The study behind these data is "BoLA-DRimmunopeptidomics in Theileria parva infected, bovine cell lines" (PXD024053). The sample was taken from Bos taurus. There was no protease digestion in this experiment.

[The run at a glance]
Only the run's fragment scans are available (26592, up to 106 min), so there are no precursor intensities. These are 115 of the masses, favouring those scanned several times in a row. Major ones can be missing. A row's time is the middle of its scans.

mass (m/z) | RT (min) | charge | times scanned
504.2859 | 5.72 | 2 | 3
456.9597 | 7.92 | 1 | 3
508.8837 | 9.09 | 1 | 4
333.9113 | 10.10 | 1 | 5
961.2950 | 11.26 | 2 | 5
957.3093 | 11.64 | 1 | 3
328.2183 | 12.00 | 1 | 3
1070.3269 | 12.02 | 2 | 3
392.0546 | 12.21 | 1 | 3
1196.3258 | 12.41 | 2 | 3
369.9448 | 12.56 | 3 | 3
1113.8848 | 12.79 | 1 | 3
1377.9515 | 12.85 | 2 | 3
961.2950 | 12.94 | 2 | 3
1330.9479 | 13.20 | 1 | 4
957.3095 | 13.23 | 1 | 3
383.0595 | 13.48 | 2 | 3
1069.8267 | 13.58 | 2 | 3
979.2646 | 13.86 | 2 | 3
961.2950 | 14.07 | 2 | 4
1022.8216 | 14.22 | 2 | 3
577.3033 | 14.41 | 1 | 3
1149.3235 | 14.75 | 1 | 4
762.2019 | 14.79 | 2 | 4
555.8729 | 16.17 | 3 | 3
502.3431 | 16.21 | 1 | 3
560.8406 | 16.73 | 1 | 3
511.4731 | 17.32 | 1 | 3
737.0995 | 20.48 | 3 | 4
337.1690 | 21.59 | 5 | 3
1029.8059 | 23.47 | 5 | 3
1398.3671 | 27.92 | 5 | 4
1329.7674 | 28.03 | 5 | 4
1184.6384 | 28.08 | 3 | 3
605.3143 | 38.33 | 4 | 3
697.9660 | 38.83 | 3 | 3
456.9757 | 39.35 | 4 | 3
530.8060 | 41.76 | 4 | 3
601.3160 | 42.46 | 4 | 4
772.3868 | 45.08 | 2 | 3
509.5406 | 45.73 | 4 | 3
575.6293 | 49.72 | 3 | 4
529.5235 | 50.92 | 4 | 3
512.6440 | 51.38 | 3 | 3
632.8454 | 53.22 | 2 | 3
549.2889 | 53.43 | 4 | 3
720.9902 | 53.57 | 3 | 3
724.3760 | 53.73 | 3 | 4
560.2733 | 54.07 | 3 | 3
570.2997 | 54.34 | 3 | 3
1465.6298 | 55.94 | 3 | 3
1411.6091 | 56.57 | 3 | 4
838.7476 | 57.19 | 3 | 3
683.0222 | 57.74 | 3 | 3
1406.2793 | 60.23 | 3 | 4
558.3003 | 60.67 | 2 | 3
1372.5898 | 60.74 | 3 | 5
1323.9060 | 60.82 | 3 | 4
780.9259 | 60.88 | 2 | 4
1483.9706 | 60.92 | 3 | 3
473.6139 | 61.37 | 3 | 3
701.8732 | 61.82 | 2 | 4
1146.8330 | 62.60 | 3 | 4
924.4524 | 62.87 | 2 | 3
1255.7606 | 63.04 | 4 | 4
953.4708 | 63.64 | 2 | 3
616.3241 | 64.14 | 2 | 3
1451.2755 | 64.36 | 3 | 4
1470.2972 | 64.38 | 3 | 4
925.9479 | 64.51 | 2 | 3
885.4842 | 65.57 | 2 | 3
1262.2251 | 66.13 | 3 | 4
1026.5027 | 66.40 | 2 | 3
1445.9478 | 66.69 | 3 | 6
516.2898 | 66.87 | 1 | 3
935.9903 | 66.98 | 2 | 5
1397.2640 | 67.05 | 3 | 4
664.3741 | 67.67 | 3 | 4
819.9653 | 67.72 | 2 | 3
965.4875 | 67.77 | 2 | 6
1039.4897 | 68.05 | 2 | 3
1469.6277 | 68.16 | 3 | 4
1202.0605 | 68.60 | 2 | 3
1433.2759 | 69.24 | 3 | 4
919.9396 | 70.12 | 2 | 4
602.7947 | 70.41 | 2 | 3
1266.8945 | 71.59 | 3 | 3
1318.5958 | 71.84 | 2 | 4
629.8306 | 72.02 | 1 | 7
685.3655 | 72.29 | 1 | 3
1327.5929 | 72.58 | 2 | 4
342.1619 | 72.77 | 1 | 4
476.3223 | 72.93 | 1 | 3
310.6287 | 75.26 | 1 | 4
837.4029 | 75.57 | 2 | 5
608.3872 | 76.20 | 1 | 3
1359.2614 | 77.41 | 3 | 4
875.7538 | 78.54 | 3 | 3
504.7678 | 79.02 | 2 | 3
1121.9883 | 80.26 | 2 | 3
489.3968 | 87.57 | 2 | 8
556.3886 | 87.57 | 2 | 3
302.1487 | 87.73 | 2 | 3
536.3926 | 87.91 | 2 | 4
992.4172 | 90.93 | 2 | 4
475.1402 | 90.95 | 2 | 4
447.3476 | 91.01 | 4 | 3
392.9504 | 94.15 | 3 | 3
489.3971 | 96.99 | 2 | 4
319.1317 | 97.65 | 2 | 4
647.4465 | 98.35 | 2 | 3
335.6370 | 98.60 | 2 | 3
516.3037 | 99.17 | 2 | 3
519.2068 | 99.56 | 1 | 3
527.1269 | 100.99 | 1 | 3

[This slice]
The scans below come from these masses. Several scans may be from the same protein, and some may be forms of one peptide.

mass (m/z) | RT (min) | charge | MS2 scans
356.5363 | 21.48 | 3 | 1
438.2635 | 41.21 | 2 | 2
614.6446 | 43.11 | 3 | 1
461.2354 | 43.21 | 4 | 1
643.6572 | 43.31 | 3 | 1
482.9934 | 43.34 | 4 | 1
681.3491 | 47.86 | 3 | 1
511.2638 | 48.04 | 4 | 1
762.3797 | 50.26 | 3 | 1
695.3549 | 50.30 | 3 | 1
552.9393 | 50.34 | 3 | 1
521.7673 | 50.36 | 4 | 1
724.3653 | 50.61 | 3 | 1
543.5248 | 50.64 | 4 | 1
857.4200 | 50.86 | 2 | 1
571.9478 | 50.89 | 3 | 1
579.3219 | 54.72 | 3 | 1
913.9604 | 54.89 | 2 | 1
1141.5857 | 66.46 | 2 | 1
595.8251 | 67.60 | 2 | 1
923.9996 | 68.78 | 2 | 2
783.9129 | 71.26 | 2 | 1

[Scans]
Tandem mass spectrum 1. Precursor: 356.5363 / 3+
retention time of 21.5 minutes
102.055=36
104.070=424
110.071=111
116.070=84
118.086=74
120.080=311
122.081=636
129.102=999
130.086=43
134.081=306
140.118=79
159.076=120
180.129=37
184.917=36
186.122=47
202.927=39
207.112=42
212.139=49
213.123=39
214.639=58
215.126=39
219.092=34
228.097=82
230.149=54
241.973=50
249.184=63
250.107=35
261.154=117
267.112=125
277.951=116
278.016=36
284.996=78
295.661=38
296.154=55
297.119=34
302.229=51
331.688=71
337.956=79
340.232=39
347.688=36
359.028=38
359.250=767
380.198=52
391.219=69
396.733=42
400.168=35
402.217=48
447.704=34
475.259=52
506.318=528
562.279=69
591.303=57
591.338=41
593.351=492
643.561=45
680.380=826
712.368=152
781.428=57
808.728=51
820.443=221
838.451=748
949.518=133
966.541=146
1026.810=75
Top hit: unknown

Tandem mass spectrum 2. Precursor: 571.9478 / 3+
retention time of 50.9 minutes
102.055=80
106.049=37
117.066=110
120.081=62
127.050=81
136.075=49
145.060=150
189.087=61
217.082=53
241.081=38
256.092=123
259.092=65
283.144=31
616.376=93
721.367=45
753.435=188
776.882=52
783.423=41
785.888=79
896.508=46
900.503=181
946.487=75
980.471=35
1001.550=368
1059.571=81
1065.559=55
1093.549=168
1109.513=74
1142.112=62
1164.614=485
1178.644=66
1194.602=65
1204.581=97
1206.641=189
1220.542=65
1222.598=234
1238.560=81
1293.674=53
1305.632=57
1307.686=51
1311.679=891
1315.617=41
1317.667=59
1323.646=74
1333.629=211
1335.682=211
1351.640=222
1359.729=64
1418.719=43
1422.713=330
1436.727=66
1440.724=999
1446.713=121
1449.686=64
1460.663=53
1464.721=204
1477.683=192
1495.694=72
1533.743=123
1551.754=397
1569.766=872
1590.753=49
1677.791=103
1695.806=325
Top hit: GSEEFYTFHRQLIS
Reliability: 0.99
Next best: none
Protein: UDP-glucose ceramide glucosyltransferase-like 1 (UGGT1, A0AAA9TE87)
Ions assigned: 102.055 (imm. E), 106.049 (y1), 117.066 (a2), 120.081 (imm. F), 127.050 (b2-18), 136.075 (imm. Y), 145.060 (b2), 189.087 (internal SE-28), 217.082 (internal SE), 241.081 (internal EE-18), 256.092 (b3-18), 259.092 (internal EE), 616.376 (y5), 753.435 (y6), 900.503 (y7), 1001.550 (y8), 1164.614 (y9), 1293.674 (y10-18), 1311.679 (y10), 1422.713 (y11-18), 1440.724 (y11), 1477.683 (b12-18), 1495.694 (b12), 1551.754 (y12-18), 1569.766 (y12), 1590.753 (b13-18)

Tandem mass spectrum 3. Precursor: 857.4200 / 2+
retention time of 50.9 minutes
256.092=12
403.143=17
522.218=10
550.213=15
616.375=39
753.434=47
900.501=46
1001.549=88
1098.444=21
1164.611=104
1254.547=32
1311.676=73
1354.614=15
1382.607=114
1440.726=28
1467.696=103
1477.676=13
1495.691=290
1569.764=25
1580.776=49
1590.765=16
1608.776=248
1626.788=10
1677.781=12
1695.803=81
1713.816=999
Same neutral mass as scan 2, in a different charge state and at about the same time. The peaks in common include that scan's y5, y6, y7, y8, y9, y10, y11 and y12.
Top hit: GSEEFYTFHRQLIS
Reliability: 0.99
Next best: none
Protein: UDP-glucose ceramide glucosyltransferase-like 1 (UGGT1, A0AAA9TE87)
Ions assigned: 256.092 (b3-18), 403.143 (b4), 522.218 (a5), 550.213 (b5), 616.375 (y5), 753.434 (y6), 900.501 (y7), 1001.549 (y8), 1098.444 (b9), 1164.611 (y9), 1254.547 (b10), 1311.676 (y10), 1354.614 (a11), 1382.607 (b11), 1440.726 (y11), 1467.696 (a12), 1477.676 (b12-18), 1495.691 (b12), 1569.764 (y12), 1580.776 (a13), 1590.765 (b13-18), 1608.776 (b13), 1713.816 (p)

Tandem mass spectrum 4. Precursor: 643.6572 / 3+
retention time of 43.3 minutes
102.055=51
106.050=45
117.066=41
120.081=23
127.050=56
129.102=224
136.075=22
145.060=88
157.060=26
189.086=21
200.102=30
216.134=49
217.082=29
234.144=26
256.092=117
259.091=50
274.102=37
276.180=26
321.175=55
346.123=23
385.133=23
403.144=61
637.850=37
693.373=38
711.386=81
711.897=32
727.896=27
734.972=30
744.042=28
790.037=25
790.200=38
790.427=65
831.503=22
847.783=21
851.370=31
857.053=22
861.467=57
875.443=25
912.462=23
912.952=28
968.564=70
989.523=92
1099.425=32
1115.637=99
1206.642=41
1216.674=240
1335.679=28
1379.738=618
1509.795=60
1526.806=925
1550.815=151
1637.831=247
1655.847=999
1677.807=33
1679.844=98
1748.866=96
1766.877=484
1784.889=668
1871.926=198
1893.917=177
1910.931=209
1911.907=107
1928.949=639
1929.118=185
Relative to scan 3, the neutral mass is about 215.12 Da heavier. Recurring here: that scan's b4. Moved by the same mass: scan 3's y5 to 831.503 (y7 here), y6 to 968.564 (y8 here), y7 to 1115.637 (y9 here), y8 to 1216.674 (y10 here), y9 to 1379.738 (y11 here).
Top hit: GSEEFYTFHRQLISKS
Reliability: 0.99
Next best: none
Protein: UDP-glucose ceramide glucosyltransferase-like 1 (UGGT1, A0AAA9TE87)
Ions assigned: 102.055 (imm. E), 106.050 (y1), 117.066 (a2), 120.081 (imm. F), 127.050 (b2-18), 136.075 (imm. Y), 145.060 (b2), 189.086 (internal SE-28), 216.134 (y2-18), 217.082 (internal SE), 234.144 (y2), 256.092 (b3-18), 259.091 (internal EE), 274.102 (b3), 321.175 (y3), 346.123 (internal SEE), 385.133 (b4-18), 403.144 (b4), 831.503 (y7), 912.462 (b15^2), 968.564 (y8), 1115.637 (y9), 1216.674 (y10), 1379.738 (y11), 1526.806 (y12), 1637.831 (y13-18), 1655.847 (y13), 1677.807 (b14-18), 1766.877 (y14-18), 1784.889 (y14), 1871.926 (y15), 1928.949 (p)

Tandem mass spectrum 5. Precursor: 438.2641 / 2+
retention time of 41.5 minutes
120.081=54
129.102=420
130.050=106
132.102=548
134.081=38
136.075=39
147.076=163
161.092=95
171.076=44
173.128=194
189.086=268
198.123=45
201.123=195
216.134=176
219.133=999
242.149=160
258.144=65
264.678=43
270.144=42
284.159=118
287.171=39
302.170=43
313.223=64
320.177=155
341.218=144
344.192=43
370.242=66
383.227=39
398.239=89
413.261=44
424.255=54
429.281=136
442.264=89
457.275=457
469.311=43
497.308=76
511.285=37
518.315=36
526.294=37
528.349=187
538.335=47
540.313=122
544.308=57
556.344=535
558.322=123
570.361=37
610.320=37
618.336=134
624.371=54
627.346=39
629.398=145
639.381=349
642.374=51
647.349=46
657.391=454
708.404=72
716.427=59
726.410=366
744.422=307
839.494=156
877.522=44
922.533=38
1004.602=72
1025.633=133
Top hit: SKAGIVTSL
Reliability: 0.98
Next best: none
Protein: DNA replication licensing factor MCM2 (MCM2, A0AAA9RUK3)
Ions assigned: 132.102 (y1), 161.092 (internal TS-28), 171.076 (internal TS-18), 189.086 (internal TS), 198.123 (b2-18), 201.123 (y2-18), 216.134 (b2), 219.133 (y2), 242.149 (internal AGI), 270.144 (b3-17), 287.171 (b3), 302.170 (y3-18), 320.177 (y3), 341.218 (internal AGIV), 344.192 (b4), 370.242 (internal KAGI), 429.281 (a5), 457.275 (b5), 528.349 (a6), 538.335 (b6-18), 556.344 (b6), 629.398 (a7), 639.381 (b7-18), 642.374 (y7-18), 657.391 (b7), 716.427 (a8), 726.410 (b8-18), 744.422 (b8)

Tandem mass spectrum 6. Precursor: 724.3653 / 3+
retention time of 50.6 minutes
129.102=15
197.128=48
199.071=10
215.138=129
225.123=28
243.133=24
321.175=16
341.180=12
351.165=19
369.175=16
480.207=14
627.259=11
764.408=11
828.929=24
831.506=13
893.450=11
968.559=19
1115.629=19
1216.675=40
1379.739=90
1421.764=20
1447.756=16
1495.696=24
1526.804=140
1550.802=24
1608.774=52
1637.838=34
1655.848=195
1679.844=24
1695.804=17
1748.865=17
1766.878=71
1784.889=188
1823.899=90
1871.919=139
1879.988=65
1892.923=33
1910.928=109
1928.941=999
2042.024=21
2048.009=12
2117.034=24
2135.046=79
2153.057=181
Against scan 4, the neutral mass is about 242.12 Da heavier. Shared peaks include scan 4's y8, y9, y10, y11, y12, y13, y14 and y15.
Top hit: EIGSEEFYTFHRQLISKS
Reliability: 0.99
Next best: none
Protein: UDP-glucose ceramide glucosyltransferase-like 1 (UGGT1, A0AAA9TE87)
Ions assigned: 215.138 (a2), 225.123 (b2-18), 243.133 (b2), 321.175 (y3), 369.175 (b4-18), 627.259 (b6-18), 831.506 (y7), 968.559 (y8), 1115.629 (y9), 1216.675 (y10), 1379.739 (y11), 1526.804 (y12), 1637.838 (y13-18), 1655.848 (y13), 1766.878 (y14-18), 1784.889 (y14), 1871.919 (y15), 1910.928 (y16-18), 1928.941 (y16), 2042.024 (y17), 2048.009 (b17-18)

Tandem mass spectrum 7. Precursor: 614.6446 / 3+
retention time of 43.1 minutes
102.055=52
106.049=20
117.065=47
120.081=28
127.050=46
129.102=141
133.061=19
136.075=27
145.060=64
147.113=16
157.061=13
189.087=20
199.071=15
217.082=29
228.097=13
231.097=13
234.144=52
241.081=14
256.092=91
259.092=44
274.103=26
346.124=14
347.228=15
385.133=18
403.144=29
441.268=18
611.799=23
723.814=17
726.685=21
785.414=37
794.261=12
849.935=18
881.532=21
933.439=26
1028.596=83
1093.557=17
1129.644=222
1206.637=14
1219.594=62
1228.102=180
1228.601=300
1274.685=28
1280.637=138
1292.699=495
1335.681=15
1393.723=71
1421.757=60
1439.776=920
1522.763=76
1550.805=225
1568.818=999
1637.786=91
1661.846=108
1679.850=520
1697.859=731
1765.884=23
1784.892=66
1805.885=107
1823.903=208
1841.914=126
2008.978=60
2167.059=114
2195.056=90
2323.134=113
Compared with scan 4, this peptide measures about 87.04 Da lighter. The peaks in common include that scan's b2, b3 and b4. Shifted by that mass: that scan's y3 to 234.144 (y2 here), y8 to 881.532 (y7 here), y9 to 1028.596 (y8 here), y10 to 1129.644 (y9 here), y11 to 1292.699 (y10 here).
Top hit: GSEEFYTFHRQLISK
Reliability: 0.99
Next best: none
Protein: UDP-glucose ceramide glucosyltransferase-like 1 (UGGT1, A0AAA9TE87)
Ions assigned: 102.055 (imm. E), 117.065 (a2), 120.081 (imm. F), 127.050 (b2-18), 129.102 (y1-18), 136.075 (imm. Y), 145.060 (b2), 147.113 (y1), 189.087 (internal SE-28), 199.071 (internal SE-18), 217.082 (internal SE), 231.097 (internal EE-28), 234.144 (y2), 241.081 (internal EE-18), 256.092 (b3-18), 259.092 (internal EE), 274.103 (b3), 346.124 (internal SEE), 347.228 (y3), 385.133 (b4-18), 403.144 (b4), 441.268 (y7^2), 881.532 (y7), 1028.596 (y8), 1129.644 (y9), 1292.699 (y10), 1421.757 (y11-18), 1439.776 (y11), 1550.805 (y12-18), 1568.818 (y12), 1679.850 (y13-18), 1697.859 (y13), 1784.892 (y14), 1841.914 (p)

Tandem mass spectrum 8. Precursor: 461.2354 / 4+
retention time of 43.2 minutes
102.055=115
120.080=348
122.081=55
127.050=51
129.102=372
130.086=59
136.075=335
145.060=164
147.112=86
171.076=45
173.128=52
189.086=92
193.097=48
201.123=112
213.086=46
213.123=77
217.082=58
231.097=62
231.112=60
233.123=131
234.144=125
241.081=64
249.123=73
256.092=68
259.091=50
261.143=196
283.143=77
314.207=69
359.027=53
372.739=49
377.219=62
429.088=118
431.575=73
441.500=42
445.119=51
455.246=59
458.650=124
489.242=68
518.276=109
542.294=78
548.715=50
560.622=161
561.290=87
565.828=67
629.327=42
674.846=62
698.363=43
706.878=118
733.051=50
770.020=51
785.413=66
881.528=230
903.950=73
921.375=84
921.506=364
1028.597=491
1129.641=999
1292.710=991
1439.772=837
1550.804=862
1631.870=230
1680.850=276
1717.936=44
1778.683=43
The same neutral mass as scan 7, at another charge and at about the same time. The peaks in common include scan 7's b2, y1, y2, y7, y8, y9, y10 and y11.
Top hit: GSEEFYTFHRQLISK
Reliability: 0.99
Next best: none
Protein: UDP-glucose ceramide glucosyltransferase-like 1 (UGGT1, A0AAA9TE87)
Ions assigned: 102.055 (imm. E), 120.080 (imm. F), 127.050 (b2-18), 129.102 (y1-18), 130.086 (y1-17), 136.075 (imm. Y), 145.060 (b2), 147.112 (y1), 173.128 (internal IS-28), 189.086 (internal SE-28), 201.123 (internal IS), 217.082 (internal SE), 231.097 (internal EE-28), 231.112 (internal TF-18), 234.144 (y2), 241.081 (internal EE-18), 249.123 (internal TF), 256.092 (b3-18), 259.091 (internal EE), 314.207 (internal LIS), 372.739 (y6^2), 377.219 (y9^3), 431.575 (y10^3), 881.528 (y7), 1028.597 (y8), 1129.641 (y9), 1292.710 (y10), 1439.772 (y11), 1550.804 (y12-18)

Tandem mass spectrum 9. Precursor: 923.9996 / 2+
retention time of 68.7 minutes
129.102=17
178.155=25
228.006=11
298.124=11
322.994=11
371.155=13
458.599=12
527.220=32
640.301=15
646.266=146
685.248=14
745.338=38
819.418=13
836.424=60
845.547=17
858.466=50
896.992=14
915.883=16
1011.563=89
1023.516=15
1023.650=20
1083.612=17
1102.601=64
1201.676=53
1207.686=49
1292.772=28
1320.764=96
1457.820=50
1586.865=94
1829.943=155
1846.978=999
Top hit: [Gln->pyro-Glu]-QLPRGYISIPVIHEQN
Reliability: 0.90
Next best: none
Protein: BAG family molecular chaperone regulator 3 (BAG3, F1MIU2)
Ions assigned: 527.220 (y4), 640.301 (y5), 836.424 (y7), 1011.563 (b9), 1207.686 (b11), 1292.772 (a12), 1320.764 (b12), 1457.820 (b13), 1586.865 (b14), 1846.978 (p)

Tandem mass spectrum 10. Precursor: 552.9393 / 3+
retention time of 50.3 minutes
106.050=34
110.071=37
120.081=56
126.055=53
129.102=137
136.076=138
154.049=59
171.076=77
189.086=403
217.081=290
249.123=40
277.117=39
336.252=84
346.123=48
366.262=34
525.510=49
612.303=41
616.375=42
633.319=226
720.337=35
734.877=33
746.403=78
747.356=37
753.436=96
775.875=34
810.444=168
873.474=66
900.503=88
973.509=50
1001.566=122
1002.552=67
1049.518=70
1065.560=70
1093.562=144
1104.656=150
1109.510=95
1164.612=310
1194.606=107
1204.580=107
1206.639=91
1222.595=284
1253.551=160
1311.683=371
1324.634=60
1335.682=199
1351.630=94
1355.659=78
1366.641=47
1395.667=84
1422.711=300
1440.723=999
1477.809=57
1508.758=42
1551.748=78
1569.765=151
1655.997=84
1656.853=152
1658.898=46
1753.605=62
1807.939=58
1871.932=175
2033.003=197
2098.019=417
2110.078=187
Compared with scan 2, this peptide measures about 57.03 Da lighter. Recurring here: scan 2's y1, y5, y6, y7, y9, y10, y11 and y12.
Top hit: SEEFYTFHRQLIS
Reliability: 0.99
Next best: none
Protein: UDP-glucose ceramide glucosyltransferase-like 1 (UGGT1, A0AAA9TE87)
Ions assigned: 106.050 (y1), 110.071 (imm. H), 120.081 (imm. F), 136.076 (imm. Y), 189.086 (a2), 217.081 (b2), 249.123 (internal TF), 277.117 (internal EF), 346.123 (b3), 616.375 (y5), 753.436 (y6), 900.503 (y7), 1164.612 (y9), 1311.683 (y10), 1422.711 (y11-18), 1440.723 (y11), 1551.748 (b12), 1569.765 (y12)

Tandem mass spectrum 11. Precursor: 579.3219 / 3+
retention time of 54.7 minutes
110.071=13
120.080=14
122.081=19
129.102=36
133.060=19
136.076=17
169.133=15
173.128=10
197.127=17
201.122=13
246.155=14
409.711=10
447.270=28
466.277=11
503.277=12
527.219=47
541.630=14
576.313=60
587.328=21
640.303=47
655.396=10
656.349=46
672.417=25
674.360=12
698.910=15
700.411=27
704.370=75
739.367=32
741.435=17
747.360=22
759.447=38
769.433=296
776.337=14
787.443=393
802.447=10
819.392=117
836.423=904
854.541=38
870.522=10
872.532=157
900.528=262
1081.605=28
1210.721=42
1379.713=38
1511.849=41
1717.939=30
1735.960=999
Relative to scan 9, this peptide measures about 111.04 Da lighter. Recurring here: that scan's y4, y5 and y7. Shifted by that mass: that scan's b9 to 900.528 (b8 here).
Top hit: LPRGYISIPVIHEQN
Reliability: 0.99
Next best: none
Protein: BAG family molecular chaperone regulator 3 (BAG3, F1MIU2)
Ions assigned: 110.071 (imm. H), 133.060 (y1), 136.076 (imm. Y), 169.133 (internal PV-28), 173.128 (internal IS-28), 197.127 (internal PV), 201.122 (internal IS), 409.711 (y7-18^2), 447.270 (internal PVIH), 527.219 (y4), 576.313 (internal PVIHE), 587.328 (b5), 640.303 (y5), 672.417 (a6), 674.360 (internal PRGYIS), 700.411 (b6), 704.370 (internal PVIHEQ), 739.367 (y6), 759.447 (a7), 769.433 (b7-18), 787.443 (b7), 802.447 (b14^2), 819.392 (y7-17), 836.423 (y7), 872.532 (a8), 900.528 (b8)

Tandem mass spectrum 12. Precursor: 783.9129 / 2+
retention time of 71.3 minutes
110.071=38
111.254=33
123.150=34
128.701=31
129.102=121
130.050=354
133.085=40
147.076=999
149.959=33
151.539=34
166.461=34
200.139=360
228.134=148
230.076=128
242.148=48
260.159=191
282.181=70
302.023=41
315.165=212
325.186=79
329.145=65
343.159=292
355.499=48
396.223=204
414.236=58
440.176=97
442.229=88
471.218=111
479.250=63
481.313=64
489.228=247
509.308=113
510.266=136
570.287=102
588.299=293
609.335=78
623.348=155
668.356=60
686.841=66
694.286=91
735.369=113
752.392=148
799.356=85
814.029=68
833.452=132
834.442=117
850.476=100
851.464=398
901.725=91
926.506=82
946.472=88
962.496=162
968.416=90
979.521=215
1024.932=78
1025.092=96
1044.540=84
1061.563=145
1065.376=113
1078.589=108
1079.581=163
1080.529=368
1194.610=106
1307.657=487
Top hit: NLPAINNLEVGGDIQ
Reliability: 0.99
Next best: none
Protein: Galectin-9 (LGALS9, Q3MHZ8)
Ions assigned: 130.050 (y1-17), 147.076 (y1), 200.139 (a2), 228.134 (b2), 230.076 (internal GGD), 242.148 (y2-18), 260.159 (y2), 282.181 (internal LPA), 325.186 (b3), 329.145 (internal VGGD), 343.159 (internal EVGG), 396.223 (b4), 471.218 (y5-18), 481.313 (a5), 489.228 (y5), 509.308 (b5), 510.266 (internal PAINN), 570.287 (y6-18), 588.299 (y6), 623.348 (b6), 833.452 (b8-17), 850.476 (b8), 962.496 (b9-17), 979.521 (b9), 1061.563 (b10-17), 1078.589 (b10), 1307.657 (b13)

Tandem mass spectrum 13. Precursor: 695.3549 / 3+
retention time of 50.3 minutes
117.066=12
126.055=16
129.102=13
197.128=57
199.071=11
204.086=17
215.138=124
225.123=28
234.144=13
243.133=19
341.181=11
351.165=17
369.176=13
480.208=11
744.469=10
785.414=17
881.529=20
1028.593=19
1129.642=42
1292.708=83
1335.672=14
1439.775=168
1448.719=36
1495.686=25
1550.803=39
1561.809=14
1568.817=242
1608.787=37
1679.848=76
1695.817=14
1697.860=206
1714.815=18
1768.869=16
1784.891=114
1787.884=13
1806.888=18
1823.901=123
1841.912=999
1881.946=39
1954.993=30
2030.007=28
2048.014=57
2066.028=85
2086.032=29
Relative to scan 6, the neutral mass is about 87.03 Da lighter. Shared peaks include scan 6's b2. Shifted by that mass: scan 6's y3 to 234.144 (y2 here), y7 to 744.469 (y6 here), y8 to 881.529 (y7 here), y9 to 1028.593 (y8 here), y10 to 1129.642 (y9 here).
Top hit: EIGSEEFYTFHRQLISK
Reliability: 0.99
Next best: none
Protein: UDP-glucose ceramide glucosyltransferase-like 1 (UGGT1, A0AAA9TE87)
Ions assigned: 129.102 (y1-18), 215.138 (a2), 225.123 (b2-18), 234.144 (y2), 243.133 (b2), 369.176 (b4-18), 744.469 (y6), 881.529 (y7), 1028.593 (y8), 1129.642 (y9), 1292.708 (y10), 1439.775 (y11), 1550.803 (y12-18), 1568.817 (y12), 1679.848 (y13-18), 1697.860 (y13), 1784.891 (y14), 1823.901 (y15-18), 1841.912 (y15), 1954.993 (y16)

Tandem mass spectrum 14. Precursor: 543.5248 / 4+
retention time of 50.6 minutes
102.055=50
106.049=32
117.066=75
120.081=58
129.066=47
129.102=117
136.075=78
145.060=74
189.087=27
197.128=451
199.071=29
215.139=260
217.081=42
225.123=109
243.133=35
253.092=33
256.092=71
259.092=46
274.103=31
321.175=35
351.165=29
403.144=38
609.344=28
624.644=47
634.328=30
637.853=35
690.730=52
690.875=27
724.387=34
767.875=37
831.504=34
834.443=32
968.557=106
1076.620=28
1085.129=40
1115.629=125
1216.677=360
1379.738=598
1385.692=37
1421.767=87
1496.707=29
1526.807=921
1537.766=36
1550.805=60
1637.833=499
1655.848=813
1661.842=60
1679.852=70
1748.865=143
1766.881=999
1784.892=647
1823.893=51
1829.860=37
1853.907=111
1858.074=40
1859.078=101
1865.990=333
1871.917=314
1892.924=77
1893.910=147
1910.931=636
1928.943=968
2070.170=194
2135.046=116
The same neutral mass as scan 6, in a different charge state and at about the same time. Recurring here: scan 6's y9, y10, y11, y12, y13, y14, y15 and y16.
Top hit: EIGSEEFYTFHRQLISKS
Reliability: 0.99
Next best: none
Protein: UDP-glucose ceramide glucosyltransferase-like 1 (UGGT1, A0AAA9TE87)
Ions assigned: 102.055 (a1), 106.049 (y1), 117.066 (internal GS-28), 120.081 (imm. F), 136.075 (imm. Y), 145.060 (internal GS), 189.087 (internal SE-28), 199.071 (internal SE-18), 215.139 (a2), 217.081 (internal SE), 225.123 (b2-18), 243.133 (b2), 256.092 (internal GSE-18), 259.092 (internal EE), 274.103 (internal GSE), 321.175 (y3), 403.144 (internal GSEE), 624.644 (y15^3), 831.504 (y7), 968.557 (y8), 1115.629 (y9), 1216.677 (y10), 1379.738 (y11), 1526.807 (y12), 1637.833 (y13-18), 1655.848 (y13), 1766.881 (y14-18), 1784.892 (y14), 1853.907 (y15-18), 1871.917 (y15), 1910.931 (y16-18), 1928.943 (y16)

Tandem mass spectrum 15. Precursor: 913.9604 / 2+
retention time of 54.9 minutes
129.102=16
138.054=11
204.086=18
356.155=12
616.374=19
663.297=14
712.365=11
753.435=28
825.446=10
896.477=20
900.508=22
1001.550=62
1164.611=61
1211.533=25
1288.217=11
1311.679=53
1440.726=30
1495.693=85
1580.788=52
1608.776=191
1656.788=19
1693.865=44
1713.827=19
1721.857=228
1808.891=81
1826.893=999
Relative to scan 3, the neutral mass is about 113.08 Da heavier. Shared peaks include scan 3's y5, y6, y7, y8, y9, y10 and y11. Shifted by that mass: that scan's b5 to 663.297 (b6 here), b9 to 1211.533 (b10 here), b11 to 1495.693 (b12 here), b12 to 1608.776 (b13 here), b13 to 1721.857 (b14 here).
Top hit: IGSEEFYTFHRQLIS
Reliability: 0.99
Next best: none
Protein: UDP-glucose ceramide glucosyltransferase-like 1 (UGGT1, A0AAA9TE87)
Ions assigned: 616.374 (y5), 663.297 (b6), 753.435 (y6), 900.508 (y7), 1001.550 (y8), 1164.611 (y9), 1211.533 (b10), 1311.679 (y10), 1440.726 (y11), 1495.693 (b12), 1580.788 (a13), 1608.776 (b13), 1656.788 (y13), 1693.865 (a14), 1713.827 (y14), 1721.857 (b14), 1826.893 (p)

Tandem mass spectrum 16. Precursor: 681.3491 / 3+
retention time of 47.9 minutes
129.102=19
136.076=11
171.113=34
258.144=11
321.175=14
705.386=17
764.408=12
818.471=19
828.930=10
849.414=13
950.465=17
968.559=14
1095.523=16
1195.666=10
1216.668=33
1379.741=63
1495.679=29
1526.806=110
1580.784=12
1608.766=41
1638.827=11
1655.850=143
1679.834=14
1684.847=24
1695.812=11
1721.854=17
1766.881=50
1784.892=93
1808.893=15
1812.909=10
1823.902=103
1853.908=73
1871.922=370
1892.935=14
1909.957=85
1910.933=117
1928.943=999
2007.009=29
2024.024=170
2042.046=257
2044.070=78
Against scan 4, this peptide measures about 113.08 Da heavier. Recurring here: that scan's y3, y8, y10, y11, y12, y13, y14 and y15. Moved by the same mass: scan 4's b2 to 258.144 (b3 here).
Top hit: IGSEEFYTFHRQLISKS
Reliability: 0.99
Next best: none
Protein: UDP-glucose ceramide glucosyltransferase-like 1 (UGGT1, A0AAA9TE87)
Ions assigned: 136.076 (imm. Y), 171.113 (b2), 258.144 (b3), 321.175 (y3), 968.559 (y8), 1216.668 (y10), 1379.741 (y11), 1495.679 (b12), 1526.806 (y12), 1580.784 (a13), 1608.766 (b13), 1638.827 (y13-17), 1655.850 (y13), 1721.854 (b14), 1766.881 (y14-18), 1784.892 (y14), 1808.893 (b15), 1853.908 (y15-18), 1871.922 (y15), 1910.933 (y16-18), 1928.943 (y16)

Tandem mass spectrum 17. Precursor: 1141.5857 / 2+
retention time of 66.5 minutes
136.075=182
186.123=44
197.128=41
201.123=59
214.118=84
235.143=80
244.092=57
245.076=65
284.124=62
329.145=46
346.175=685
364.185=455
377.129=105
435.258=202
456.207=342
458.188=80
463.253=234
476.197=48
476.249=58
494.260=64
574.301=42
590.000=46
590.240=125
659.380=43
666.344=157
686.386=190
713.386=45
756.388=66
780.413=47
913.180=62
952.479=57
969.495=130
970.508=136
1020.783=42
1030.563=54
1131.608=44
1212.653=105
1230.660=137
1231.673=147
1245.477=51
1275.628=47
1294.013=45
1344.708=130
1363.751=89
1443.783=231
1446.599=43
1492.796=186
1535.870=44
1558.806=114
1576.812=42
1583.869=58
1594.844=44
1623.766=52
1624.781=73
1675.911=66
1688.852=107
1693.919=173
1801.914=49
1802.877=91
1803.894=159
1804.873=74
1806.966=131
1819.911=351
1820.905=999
Top hit: VTYVPVTTFKDLQTVNVDEN
Reliability: 0.90
Next best: none
Protein: Large ribosomal subunit protein eL31 (G3MX45)
Ions assigned: 136.075 (imm. Y), 201.123 (b2), 244.092 (y2-18), 245.076 (y2-17), 329.145 (internal NVD), 346.175 (b3-18), 364.185 (b3), 377.129 (y3), 435.258 (a4), 458.188 (y4-18), 463.253 (b4), 476.197 (y4), 590.240 (y5), 659.380 (b6), 1492.796 (b13), 1576.812 (b14-17), 1623.766 (y14), 1624.781 (y14 iso1), 1802.877 (y16-17), 1803.894 (y16-17 iso1), 1806.966 (b16), 1819.911 (y16)

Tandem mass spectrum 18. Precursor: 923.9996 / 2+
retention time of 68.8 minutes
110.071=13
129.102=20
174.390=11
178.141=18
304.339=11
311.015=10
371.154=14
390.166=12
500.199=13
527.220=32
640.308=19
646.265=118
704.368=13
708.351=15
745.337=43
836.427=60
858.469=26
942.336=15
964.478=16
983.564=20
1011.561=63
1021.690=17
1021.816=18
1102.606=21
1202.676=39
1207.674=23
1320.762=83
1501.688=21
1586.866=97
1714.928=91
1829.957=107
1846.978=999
The same precursor as scan 9 and at about the same time. The peaks in common include that scan's b9, b11, b12, b14, y4, y5 and y7.
Top hit: [Gln->pyro-Glu]-QLPRGYISIPVIHEQN
Reliability: 0.90
Next best: none
Protein: BAG family molecular chaperone regulator 3 (BAG3, F1MIU2)
Ions assigned: 110.071 (imm. H), 390.166 (y3), 527.220 (y4), 640.308 (y5), 704.368 (internal PVIHEQ), 836.427 (y7), 983.564 (a9), 1011.561 (b9), 1207.674 (b11), 1320.762 (b12), 1586.866 (b14), 1714.928 (b15), 1846.978 (p)

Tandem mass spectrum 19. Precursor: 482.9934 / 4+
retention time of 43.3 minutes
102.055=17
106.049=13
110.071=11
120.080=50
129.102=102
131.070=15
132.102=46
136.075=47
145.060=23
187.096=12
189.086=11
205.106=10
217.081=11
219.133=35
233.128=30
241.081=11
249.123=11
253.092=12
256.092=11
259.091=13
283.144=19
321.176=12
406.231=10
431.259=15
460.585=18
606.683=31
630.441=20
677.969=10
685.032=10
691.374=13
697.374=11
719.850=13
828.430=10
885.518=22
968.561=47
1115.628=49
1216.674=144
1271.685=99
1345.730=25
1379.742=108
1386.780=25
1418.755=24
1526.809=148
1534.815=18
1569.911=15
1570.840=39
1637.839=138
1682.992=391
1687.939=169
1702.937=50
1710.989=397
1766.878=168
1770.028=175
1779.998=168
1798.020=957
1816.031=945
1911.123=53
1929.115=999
Same neutral mass as scan 4, in a different charge state and at about the same time. Recurring here: scan 4's b2, y1, y3, y8, y9, y10, y11 and y12.
Top hit: GSEEFYTFHRQLISKS
Reliability: 0.99
Next best: none
Protein: UDP-glucose ceramide glucosyltransferase-like 1 (UGGT1, A0AAA9TE87)
Ions assigned: 102.055 (imm. E), 106.049 (y1), 110.071 (imm. H), 120.080 (imm. F), 136.075 (imm. Y), 145.060 (b2), 256.092 (b3-18), 321.176 (y3), 406.231 (y10^3), 460.585 (y11^3), 828.430 (y13^2), 968.561 (y8), 1115.628 (y9), 1216.674 (y10), 1379.742 (y11), 1526.809 (y12), 1637.839 (y13-18), 1766.878 (y14-18)

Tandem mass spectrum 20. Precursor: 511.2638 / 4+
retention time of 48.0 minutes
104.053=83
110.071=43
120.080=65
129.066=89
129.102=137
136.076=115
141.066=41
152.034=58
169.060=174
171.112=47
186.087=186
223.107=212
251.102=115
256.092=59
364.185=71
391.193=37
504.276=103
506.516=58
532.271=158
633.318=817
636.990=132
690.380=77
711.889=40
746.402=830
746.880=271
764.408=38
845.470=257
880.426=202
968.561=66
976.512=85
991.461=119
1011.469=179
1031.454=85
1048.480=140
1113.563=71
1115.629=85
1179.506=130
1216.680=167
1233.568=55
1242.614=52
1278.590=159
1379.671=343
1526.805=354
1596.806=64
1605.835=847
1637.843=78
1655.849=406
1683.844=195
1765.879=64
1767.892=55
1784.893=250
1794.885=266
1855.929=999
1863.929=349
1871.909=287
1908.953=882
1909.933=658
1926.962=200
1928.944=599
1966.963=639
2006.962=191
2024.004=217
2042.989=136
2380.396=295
The same neutral mass as scan 16, in a different charge state and at about the same time. Shared peaks include that scan's b2, y8, y10, y12, y13, y14, y15 and y16.
Top hit: IGSEEFYTFHRQLISKS
Reliability: 0.99
Next best: none
Protein: UDP-glucose ceramide glucosyltransferase-like 1 (UGGT1, A0AAA9TE87)
Ions assigned: 110.071 (imm. H), 120.080 (imm. F), 136.076 (imm. Y), 171.112 (b2), 968.561 (y8), 1115.629 (y9), 1216.680 (y10), 1526.805 (y12), 1637.843 (y13-18), 1655.849 (y13), 1784.893 (y14), 1871.909 (y15), 1928.944 (y16)

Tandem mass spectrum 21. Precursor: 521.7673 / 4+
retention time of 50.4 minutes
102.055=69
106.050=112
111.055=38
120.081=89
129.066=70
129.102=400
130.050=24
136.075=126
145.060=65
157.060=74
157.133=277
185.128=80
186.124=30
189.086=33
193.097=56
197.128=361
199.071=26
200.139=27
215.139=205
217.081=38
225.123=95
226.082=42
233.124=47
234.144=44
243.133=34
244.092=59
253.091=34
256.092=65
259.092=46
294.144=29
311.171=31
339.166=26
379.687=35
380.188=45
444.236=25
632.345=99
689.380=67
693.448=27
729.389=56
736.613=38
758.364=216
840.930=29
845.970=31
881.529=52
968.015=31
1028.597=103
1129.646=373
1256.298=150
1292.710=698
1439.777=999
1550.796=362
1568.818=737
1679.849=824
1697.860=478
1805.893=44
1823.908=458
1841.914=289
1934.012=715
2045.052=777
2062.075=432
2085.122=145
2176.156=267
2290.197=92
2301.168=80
The same neutral mass as scan 13, at another charge and at about the same time. Shared peaks include scan 13's y7, y8, y9, y10, y11, y12, y13 and y15.
Top hit: EIGSEEFYTFHRQLISK
Reliability: 0.99
Next best: none
Protein: UDP-glucose ceramide glucosyltransferase-like 1 (UGGT1, A0AAA9TE87)
Ions assigned: 102.055 (a1), 120.081 (imm. F), 129.102 (y1-18), 136.075 (imm. Y), 145.060 (internal GS), 189.086 (internal SE-28), 199.071 (internal SE-18), 215.139 (a2), 217.081 (internal SE), 225.123 (b2-18), 234.144 (y2), 243.133 (b2), 259.092 (internal EE), 881.529 (y7), 1028.597 (y8), 1129.646 (y9), 1292.710 (y10), 1439.777 (y11), 1550.796 (y12-18), 1568.818 (y12), 1679.849 (y13-18), 1697.860 (y13), 1823.908 (y15-18), 1841.914 (y15)

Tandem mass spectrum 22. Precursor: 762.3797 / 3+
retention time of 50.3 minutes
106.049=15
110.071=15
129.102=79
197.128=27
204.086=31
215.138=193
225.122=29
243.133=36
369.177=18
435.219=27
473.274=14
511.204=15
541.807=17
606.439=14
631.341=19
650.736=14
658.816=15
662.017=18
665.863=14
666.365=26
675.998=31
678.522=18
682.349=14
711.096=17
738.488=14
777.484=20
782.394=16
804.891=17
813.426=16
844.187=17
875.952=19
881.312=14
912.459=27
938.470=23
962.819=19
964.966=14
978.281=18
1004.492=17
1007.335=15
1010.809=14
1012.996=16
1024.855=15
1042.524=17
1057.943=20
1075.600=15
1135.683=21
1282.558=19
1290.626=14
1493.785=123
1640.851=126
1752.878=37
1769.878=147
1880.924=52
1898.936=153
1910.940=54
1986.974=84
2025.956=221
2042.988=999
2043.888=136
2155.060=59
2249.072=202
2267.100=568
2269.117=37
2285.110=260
Compared with scan 6, this peptide measures about 114.04 Da heavier. Recurring here: scan 6's b2. Shifted by that mass: that scan's y3 to 435.219 (y4 here), y11 to 1493.785 (y12 here), y12 to 1640.851 (y13 here), y13 to 1769.878 (y14 here), y14 to 1898.936 (y15 here).
Top hit: EIGSEEFYTFHRQLISKSN
Reliability: 0.99
Next best: none
Protein: UDP-glucose ceramide glucosyltransferase-like 1 (UGGT1, A0AAA9TE87)
Ions assigned: 110.071 (imm. H), 215.138 (a2), 225.122 (b2-18), 243.133 (b2), 369.177 (b4-18), 435.219 (y4), 473.274 (y8^2), 541.807 (y9^2), 665.863 (y11^2), 1012.996 (y17-18^2), 1493.785 (y12), 1640.851 (y13), 1752.878 (y14-17), 1769.878 (y14), 1880.924 (y15-18), 1898.936 (y15), 2025.956 (y17-17), 2042.988 (y17), 2285.110 (p)

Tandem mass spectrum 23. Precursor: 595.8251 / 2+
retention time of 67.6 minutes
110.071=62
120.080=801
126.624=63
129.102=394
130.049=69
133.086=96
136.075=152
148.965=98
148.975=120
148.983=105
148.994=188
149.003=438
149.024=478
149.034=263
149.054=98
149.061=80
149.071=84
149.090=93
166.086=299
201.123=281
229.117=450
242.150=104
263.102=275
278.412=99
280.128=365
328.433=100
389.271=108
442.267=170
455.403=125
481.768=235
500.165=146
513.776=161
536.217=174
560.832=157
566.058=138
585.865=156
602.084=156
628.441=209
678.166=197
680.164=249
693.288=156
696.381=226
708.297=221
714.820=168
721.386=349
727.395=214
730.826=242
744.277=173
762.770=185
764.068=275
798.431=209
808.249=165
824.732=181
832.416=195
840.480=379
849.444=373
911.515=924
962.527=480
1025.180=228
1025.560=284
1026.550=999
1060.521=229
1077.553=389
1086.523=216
Top hit: IDIQKELANF
Reliability: 0.99
Next best: none
Protein: Ribosomal biogenesis factor (A0A0A0MPA5)
Ions assigned: 120.080 (imm. F), 166.086 (y1), 201.123 (a2), 229.117 (b2), 242.150 (internal IQ), 263.102 (y2-17), 280.128 (y2), 442.267 (internal KELA), 481.768 (y8^2), 721.386 (y6), 727.395 (b6), 832.416 (y7-17), 840.480 (b7), 849.444 (y7), 911.515 (b8), 962.527 (y8), 1025.560 (b9), 1060.521 (y9-17), 1077.553 (y9)

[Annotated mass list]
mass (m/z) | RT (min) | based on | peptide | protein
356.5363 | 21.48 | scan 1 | unassigned | -
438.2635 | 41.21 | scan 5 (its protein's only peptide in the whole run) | SKAGIVTSL | MCM2 (rests on one peptide)
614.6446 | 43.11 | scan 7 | GSEEFYTFHRQLISK | UGGT1
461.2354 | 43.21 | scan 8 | GSEEFYTFHRQLISK | UGGT1
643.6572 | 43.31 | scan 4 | GSEEFYTFHRQLISKS | UGGT1
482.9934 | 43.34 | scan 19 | GSEEFYTFHRQLISKS | UGGT1
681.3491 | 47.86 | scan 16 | IGSEEFYTFHRQLISKS | UGGT1
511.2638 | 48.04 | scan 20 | IGSEEFYTFHRQLISKS | UGGT1
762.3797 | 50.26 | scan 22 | EIGSEEFYTFHRQLISKSN | UGGT1
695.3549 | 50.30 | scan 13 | EIGSEEFYTFHRQLISK | UGGT1
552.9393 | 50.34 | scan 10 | SEEFYTFHRQLIS | UGGT1
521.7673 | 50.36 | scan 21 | EIGSEEFYTFHRQLISK | UGGT1
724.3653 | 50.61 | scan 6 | EIGSEEFYTFHRQLISKS | UGGT1
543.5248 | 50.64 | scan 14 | EIGSEEFYTFHRQLISKS | UGGT1
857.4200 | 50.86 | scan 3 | GSEEFYTFHRQLIS | UGGT1
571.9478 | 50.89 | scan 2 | GSEEFYTFHRQLIS | UGGT1
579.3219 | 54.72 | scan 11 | LPRGYISIPVIHEQN | BAG3
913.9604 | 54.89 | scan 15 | IGSEEFYTFHRQLIS | UGGT1
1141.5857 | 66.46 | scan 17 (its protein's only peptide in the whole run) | VTYVPVTTFKDLQTVNVDEN | Large ribosomal subunit protein eL31 (G3MX45) (rests on one peptide)
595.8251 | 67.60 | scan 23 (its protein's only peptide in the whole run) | IDIQKELANF | Ribosomal biogenesis factor (A0A0A0MPA5) (rests on one peptide)
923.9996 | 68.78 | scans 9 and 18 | [Gln->pyro-Glu]-QLPRGYISIPVIHEQN | BAG3
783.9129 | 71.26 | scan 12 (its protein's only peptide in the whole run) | NLPAINNLEVGGDIQ | LGALS9 (rests on one peptide)

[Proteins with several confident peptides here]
- Scans 2, 3, 4, 6, 7, 8, 10, 13, 14, 15, 16, 19, 20, 21 and 22: 9 peptides of UDP-glucose ceramide glucosyltransferase-like 1 (UGGT1, A0AAA9TE87). These scans cover residues 201-219 of its 1567 residues.
- Scans 9, 11 and 18: 2 peptides of BAG family molecular chaperone regulator 3 (BAG3, F1MIU2). These scans cover residues 203-218 of its 585 residues.